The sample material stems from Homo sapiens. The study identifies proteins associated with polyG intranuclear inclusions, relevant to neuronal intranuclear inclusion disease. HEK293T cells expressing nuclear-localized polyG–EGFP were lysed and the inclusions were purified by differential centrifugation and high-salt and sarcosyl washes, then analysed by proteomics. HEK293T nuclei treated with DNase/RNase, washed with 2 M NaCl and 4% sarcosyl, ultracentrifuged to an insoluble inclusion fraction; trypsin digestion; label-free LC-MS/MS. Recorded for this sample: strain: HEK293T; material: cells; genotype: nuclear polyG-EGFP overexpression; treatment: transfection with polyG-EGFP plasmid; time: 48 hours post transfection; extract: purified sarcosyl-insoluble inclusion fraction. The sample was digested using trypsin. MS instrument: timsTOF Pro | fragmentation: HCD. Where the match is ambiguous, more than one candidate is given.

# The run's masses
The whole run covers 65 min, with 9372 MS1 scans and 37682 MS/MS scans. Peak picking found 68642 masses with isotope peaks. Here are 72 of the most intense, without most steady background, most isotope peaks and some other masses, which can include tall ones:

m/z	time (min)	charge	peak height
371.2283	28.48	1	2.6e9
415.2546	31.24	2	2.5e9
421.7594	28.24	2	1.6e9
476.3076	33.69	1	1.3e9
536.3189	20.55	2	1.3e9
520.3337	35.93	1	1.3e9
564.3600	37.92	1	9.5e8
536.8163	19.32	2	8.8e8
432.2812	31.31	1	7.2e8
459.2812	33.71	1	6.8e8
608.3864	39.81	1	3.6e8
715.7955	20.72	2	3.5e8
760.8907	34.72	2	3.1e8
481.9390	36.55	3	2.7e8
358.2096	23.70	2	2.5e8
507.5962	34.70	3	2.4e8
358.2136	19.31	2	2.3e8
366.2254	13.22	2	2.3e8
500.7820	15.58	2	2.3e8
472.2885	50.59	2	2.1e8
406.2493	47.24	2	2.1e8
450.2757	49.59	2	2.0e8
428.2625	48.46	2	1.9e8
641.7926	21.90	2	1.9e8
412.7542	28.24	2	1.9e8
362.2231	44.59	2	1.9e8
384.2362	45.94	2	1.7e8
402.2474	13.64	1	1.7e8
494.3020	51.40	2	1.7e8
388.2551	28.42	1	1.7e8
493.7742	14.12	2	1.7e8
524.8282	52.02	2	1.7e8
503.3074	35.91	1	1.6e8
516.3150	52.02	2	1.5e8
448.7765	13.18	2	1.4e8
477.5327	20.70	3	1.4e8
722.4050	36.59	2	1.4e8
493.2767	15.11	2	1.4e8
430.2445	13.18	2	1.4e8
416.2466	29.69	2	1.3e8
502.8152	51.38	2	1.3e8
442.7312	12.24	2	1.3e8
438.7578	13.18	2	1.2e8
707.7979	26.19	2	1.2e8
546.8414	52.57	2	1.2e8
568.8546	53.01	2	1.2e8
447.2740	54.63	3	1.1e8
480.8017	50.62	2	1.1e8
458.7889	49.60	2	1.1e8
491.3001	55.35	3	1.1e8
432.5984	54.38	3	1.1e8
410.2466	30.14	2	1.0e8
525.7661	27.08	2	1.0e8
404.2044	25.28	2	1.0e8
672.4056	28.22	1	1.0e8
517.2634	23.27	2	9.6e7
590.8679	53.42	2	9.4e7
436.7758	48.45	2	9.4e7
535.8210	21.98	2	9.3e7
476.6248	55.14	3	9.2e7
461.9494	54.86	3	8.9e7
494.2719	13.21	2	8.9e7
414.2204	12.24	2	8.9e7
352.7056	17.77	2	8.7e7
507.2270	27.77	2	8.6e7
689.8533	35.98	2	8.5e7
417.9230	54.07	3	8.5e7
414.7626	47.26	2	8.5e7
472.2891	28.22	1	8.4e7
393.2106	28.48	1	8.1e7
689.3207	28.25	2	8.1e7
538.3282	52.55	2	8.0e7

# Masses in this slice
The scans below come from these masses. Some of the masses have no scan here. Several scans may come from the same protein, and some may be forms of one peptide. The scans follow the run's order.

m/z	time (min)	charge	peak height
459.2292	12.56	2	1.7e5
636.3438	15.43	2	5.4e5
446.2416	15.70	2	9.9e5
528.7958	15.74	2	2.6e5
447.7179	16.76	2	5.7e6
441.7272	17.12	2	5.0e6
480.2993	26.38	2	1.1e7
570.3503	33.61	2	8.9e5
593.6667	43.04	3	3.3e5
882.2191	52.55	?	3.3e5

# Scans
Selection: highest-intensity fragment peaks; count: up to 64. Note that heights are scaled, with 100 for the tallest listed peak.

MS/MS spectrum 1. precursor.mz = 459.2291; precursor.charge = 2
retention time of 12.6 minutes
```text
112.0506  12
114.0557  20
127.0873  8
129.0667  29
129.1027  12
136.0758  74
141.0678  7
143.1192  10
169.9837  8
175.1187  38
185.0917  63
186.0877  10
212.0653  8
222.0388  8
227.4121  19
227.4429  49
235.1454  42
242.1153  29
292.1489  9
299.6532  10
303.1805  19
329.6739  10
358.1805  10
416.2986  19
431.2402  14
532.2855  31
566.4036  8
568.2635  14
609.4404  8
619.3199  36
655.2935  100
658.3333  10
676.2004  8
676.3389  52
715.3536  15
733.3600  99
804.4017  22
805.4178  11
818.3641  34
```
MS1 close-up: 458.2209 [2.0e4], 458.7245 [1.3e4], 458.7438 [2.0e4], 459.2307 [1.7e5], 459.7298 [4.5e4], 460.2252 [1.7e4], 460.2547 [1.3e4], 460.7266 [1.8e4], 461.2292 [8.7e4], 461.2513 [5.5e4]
Top candidate: (+42.01)-AAGGSTQQR [99%]
Source protein: Kinesin-like protein KIF22 (KIF22, Q14807)
Peak labels:
ion	m/z
y1	175.1187
y2	303.1805
y3	431.2402
y4	532.2855
y5	619.3199
y6	676.3389
y7	733.3600
y8	804.4017
b1	114.0557
b2	185.0917
b3	242.1153
y6-H2O	658.3333
y6-H2O++	329.6739
y7-H2O	715.3536
y7-H2O++	358.1805
int AG	129.0667
int AGG	186.0877

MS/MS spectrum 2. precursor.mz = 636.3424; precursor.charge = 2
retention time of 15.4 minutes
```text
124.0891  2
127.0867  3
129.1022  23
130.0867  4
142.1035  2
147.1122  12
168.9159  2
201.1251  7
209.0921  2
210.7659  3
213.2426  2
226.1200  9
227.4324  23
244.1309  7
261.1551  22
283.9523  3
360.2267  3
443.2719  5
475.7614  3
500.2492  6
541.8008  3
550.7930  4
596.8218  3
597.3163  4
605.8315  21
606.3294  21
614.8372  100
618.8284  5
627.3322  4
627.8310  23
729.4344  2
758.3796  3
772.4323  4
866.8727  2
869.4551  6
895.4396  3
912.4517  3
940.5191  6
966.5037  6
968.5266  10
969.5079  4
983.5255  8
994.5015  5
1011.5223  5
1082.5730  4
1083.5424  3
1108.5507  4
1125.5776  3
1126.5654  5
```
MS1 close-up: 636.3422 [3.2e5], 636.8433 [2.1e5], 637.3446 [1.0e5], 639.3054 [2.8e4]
Top candidate: EVDRPGSK(+43.01)VNK [40%]
Source protein: Large ribosomal subunit protein uL3 (RPL3, P39023), if the peptide is right
Peak labels:
ion	m/z
y1	147.1122
y2	261.1551
y3	360.2267
y7	772.4323
b4	500.2492
b8	912.4517
b9	1011.5223
b10	1125.5776
y1-H2O	129.1022
y1-NH3	130.0867
y2-NH3	244.1309
b8-NH3	895.4396
b9-NH3	994.5015
b10-NH3	1108.5507
a2	201.1251
a9	983.5255
prec-H2O++	627.3322
prec-NH3++	627.8310

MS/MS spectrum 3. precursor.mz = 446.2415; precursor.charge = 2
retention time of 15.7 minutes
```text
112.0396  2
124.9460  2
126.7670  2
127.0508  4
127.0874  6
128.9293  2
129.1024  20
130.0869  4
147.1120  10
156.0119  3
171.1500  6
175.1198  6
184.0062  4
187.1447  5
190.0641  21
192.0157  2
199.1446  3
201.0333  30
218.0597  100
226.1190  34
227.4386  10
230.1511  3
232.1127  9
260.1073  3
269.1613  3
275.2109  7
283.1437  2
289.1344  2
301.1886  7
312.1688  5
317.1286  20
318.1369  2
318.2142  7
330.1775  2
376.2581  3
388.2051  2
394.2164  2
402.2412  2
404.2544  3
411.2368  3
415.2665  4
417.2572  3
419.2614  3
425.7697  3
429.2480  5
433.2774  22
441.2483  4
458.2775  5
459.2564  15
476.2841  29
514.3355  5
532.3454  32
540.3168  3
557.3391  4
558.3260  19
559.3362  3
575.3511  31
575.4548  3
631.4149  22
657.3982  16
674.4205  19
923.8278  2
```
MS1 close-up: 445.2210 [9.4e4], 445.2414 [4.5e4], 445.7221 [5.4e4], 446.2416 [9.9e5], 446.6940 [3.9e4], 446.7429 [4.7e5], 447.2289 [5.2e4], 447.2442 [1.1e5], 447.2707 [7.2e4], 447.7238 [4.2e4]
Top candidate: GC(+57.02)VVGTK(+43.01)K [90%]
Source protein: Large ribosomal subunit protein uL3 (RPL3, P39023)
Peak labels:
ion	m/z
y1	147.1120
y2	318.2142
y3	419.2614
y4	476.2841
y5	575.3511
y6	674.4205
b2	218.0597
b3	317.1286
y1-H2O	129.1024
y1-NH3	130.0869
y2-NH3	301.1886
y4-H2O	458.2775
y4-NH3	459.2564
y5-H2O	557.3391
y5-NH3	558.3260
y6-NH3	657.3982
a2	190.0641
a3	289.1344
int VV-CO	171.1500
int VV	199.1446
int C(+57.02)V-CO	232.1127
int C(+57.02)V	260.1073
int GTK(+43.01)-H2O	312.1688
int GTK(+43.01)	330.1775
int VGTK(+43.01)	429.2480

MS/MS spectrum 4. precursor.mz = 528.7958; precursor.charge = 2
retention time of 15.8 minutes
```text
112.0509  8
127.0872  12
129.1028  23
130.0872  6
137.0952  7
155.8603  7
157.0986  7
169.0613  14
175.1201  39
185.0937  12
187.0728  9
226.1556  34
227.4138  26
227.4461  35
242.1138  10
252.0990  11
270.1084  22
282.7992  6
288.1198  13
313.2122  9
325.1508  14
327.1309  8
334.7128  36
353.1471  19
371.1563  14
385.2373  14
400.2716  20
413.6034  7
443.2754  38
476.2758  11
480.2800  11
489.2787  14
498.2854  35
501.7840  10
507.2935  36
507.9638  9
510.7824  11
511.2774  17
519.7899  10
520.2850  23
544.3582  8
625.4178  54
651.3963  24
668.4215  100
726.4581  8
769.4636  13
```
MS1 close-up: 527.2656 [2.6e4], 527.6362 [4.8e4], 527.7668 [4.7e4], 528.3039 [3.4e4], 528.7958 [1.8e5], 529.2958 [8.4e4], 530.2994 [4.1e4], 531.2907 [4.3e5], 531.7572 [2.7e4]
Top candidate: EGTTPKPK(+43.01)R [60%]; else EGTTPK(+43.01)PKR [25%]
The site of the modification is ambiguous.
Source protein: Large ribosomal subunit protein eL37 (RPL37, P61927)
Peak labels (best match):
ion	m/z
y1	175.1201
y3	443.2754
y5	668.4215
y5++	334.7128
y6	769.4636
y6++	385.2373
b2	187.0728
b3	288.1198
y5-NH3	651.3963
b2-H2O	169.0613
b3-H2O	270.1084
b4-H2O	371.1563
prec-H2O++	519.7899
prec-NH3++	520.2850
int PK	226.1556

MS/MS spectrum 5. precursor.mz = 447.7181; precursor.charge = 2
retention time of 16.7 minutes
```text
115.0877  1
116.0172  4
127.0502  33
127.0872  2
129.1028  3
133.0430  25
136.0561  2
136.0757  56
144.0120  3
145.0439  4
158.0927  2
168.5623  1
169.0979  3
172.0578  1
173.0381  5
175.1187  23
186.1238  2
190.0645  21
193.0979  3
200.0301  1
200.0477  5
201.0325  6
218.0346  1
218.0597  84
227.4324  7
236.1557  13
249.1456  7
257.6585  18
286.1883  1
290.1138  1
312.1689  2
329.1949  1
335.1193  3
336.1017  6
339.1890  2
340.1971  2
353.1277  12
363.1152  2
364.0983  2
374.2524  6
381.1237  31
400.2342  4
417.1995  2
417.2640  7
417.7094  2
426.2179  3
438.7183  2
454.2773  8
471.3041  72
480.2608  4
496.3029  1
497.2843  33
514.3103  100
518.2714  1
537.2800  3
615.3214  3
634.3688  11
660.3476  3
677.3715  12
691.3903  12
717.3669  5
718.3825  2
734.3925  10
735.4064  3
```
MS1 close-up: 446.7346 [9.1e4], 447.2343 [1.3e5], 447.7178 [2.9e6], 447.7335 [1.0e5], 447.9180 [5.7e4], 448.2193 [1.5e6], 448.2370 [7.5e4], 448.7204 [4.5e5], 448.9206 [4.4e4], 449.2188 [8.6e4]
Top candidate: C(+57.02)GYPAK(+43.01)R [85%]
Source protein: Large ribosomal subunit protein eL37 (RPL37, P61927)
Peak labels:
ion	m/z
y1	175.1187
y3	417.2640
y4	514.3103
y4++	257.6585
y5	677.3715
y5++	339.1890
y6	734.3925
b2	218.0597
b3	381.1237
y1-NH3	158.0927
y2-NH3	329.1949
y3-NH3	400.2342
y4-H2O	496.3029
y4-NH3	497.2843
y4-NH3++	249.1456
y5-NH3	660.3476
y6-NH3	717.3669
b2-H2O	200.0477
b3-H2O	363.1152
a1	133.0430
a2	190.0645
a3	353.1277
prec-H2O++	438.7183
int PA	169.0979
int PAK(+43.01)	340.1971
imm(Y)	136.0757

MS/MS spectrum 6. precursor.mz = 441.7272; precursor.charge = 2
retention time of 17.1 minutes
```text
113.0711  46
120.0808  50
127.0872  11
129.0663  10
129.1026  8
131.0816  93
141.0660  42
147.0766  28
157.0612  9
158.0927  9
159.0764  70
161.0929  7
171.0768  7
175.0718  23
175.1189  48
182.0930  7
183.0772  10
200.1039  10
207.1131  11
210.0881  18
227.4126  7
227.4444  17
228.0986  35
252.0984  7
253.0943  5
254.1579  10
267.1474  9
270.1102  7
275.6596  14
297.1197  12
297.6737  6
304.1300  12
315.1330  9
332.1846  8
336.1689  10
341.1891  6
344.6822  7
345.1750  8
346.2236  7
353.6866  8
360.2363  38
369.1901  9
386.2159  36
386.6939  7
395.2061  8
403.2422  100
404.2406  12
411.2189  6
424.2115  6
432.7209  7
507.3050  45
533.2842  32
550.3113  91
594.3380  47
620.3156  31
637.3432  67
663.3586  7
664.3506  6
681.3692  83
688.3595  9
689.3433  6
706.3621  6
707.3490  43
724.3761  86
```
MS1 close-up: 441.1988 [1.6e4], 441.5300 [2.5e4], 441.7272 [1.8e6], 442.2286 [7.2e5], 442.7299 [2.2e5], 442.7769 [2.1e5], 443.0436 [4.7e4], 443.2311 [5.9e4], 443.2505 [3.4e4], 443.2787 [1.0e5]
Top candidate: GTSSFGK(+43.01)R [90%]
Source protein: Large ribosomal subunit protein eL37 (RPL37, P61927)
Peak labels:
ion	m/z
y1	175.1189
y2	346.2236
y3	403.2422
y4	550.3113
y4++	275.6596
y5	637.3432
y6	724.3761
b2	159.0764
y1-NH3	158.0927
y3-NH3	386.2159
y4-NH3	533.2842
y4-NH3++	267.1474
y5-NH3	620.3156
y6-H2O	706.3621
y6-NH3	707.3490
y6-H2O++	353.6866
b2-H2O	141.0660
b3-H2O	228.0986
b4-H2O	315.1330
a2	131.0816
prec-H2O++	432.7209
int SS-CO	147.0766
int SS-H2O	157.0612
int SS	175.0718
imm(F)	120.0808

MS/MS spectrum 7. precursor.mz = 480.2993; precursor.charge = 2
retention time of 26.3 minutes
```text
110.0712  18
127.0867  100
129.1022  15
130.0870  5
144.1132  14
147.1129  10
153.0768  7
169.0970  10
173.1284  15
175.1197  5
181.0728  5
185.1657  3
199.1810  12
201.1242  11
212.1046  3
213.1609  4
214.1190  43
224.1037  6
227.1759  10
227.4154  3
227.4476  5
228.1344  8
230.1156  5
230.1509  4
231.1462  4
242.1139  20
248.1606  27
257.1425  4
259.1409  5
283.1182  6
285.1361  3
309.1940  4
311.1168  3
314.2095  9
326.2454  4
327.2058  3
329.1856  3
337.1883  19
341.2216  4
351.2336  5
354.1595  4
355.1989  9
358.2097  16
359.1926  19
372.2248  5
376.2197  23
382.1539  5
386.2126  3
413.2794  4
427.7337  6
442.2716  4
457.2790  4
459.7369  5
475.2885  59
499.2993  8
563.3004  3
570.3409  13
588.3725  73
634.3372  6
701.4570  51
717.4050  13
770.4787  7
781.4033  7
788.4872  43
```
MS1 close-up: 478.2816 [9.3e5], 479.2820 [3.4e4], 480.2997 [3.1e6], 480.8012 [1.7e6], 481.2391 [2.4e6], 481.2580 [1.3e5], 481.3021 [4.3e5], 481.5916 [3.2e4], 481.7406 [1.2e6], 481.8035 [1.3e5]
Top candidate: K(+43.01)SLLVQTK [90%]
Source protein: Large ribosomal subunit protein uL3 (RPL3, P39023)
Peak labels:
ion	m/z
y1	147.1129
y2	248.1606
y3	376.2197
y4	475.2885
y5	588.3725
y6	701.4570
y6++	351.2336
y7	788.4872
b2	259.1409
b3	372.2248
y1-H2O	129.1022
y1-NH3	130.0870
y2-H2O	230.1509
y3-H2O	358.2097
y3-NH3	359.1926
y4-H2O	457.2790
y7-H2O	770.4787
b2-NH3	242.1139
b3-NH3	355.1989
a1	144.1132
a2	231.1462
int SL-CO	173.1284
int LV-CO	185.1657
int LL-CO	199.1810
int SL	201.1242
int QT-H2O	212.1046
int LV	213.1609
int LL	227.1759
int VQ	228.1344
int QT	230.1156
int SLL	314.2095
int LLV	326.2454
int LVQ	341.2216
int SLLV	413.2794

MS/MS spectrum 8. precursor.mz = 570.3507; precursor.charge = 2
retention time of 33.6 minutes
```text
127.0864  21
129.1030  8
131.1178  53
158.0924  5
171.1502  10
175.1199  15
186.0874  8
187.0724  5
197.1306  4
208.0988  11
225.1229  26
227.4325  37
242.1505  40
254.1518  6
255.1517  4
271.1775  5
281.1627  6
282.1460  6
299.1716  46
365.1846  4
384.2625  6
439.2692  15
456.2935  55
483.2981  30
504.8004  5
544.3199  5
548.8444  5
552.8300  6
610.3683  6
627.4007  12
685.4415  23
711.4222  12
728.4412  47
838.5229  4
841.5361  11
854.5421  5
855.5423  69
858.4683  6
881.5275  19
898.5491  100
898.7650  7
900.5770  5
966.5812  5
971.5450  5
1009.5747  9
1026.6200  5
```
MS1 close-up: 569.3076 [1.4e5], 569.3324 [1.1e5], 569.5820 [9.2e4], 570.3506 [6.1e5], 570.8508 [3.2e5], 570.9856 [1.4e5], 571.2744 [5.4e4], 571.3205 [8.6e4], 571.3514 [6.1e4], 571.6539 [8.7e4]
Top candidate: QLGLPTALK(+43.01)R [35%]
Source protein: mRNA turnover protein 4 homolog (MRTO4, Q9UKD2), if the peptide is right
Peak labels:
ion	m/z
y1	175.1199
y6	728.4412
y7	841.5361
y8	898.5491
b2	242.1505
b3	299.1716
b9++	483.2981
y1-NH3	158.0924
y6-NH3	711.4222
y8-NH3	881.5275
b2-NH3	225.1229
b3-H2O	281.1627
b3-NH3	282.1460
a3	271.1775

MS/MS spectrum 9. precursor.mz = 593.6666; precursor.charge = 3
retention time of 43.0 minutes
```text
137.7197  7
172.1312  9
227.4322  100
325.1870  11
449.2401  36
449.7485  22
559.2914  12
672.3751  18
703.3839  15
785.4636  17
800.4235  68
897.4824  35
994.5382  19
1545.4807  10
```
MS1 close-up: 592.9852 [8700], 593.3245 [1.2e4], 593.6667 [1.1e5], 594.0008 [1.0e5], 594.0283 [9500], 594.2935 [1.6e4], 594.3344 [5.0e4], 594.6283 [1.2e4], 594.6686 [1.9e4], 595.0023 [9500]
Top candidate: APQVYILPPPAEQLSR [90%]
Peak labels:
ion	m/z
y6	703.3839
y7	800.4235
y8	897.4824
y8++	449.2401
y9	994.5382
b5	559.2914
b6	672.3751
b7	785.4636
int PQV	325.1870

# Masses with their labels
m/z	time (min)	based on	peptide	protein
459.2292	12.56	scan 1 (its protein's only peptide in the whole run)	(+42.01)-AAGGSTQQR	KIF22 (rests on one peptide)
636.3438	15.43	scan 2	EVDRPGSK(+43.01)VNK (only a guess)	RPL3, if the peptide is right
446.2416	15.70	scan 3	GC(+57.02)VVGTK(+43.01)K	RPL3
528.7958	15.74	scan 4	EGTTPKPK(+43.01)R (site uncertain)	RPL37
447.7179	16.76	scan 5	C(+57.02)GYPAK(+43.01)R	RPL37
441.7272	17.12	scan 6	GTSSFGK(+43.01)R	RPL37
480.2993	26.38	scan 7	K(+43.01)SLLVQTK	RPL3
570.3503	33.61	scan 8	QLGLPTALK(+43.01)R (only a guess)	MRTO4, if the peptide is right
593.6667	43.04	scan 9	APQVYILPPPAEQLSR	-
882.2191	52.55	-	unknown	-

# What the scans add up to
- Scans 3 and 7: 2 peptides of Large ribosomal subunit protein uL3 (RPL3, P39023). These scans cover residues 335-342 and 349-356 of its 403 residues. Scan 2 may belong here too.
- Scans 4, 5 and 6: 3 peptides of Large ribosomal subunit protein eL37 (RPL37, P61927). These scans cover residues 4-11, 37-43 and 80-88 of its 97 residues.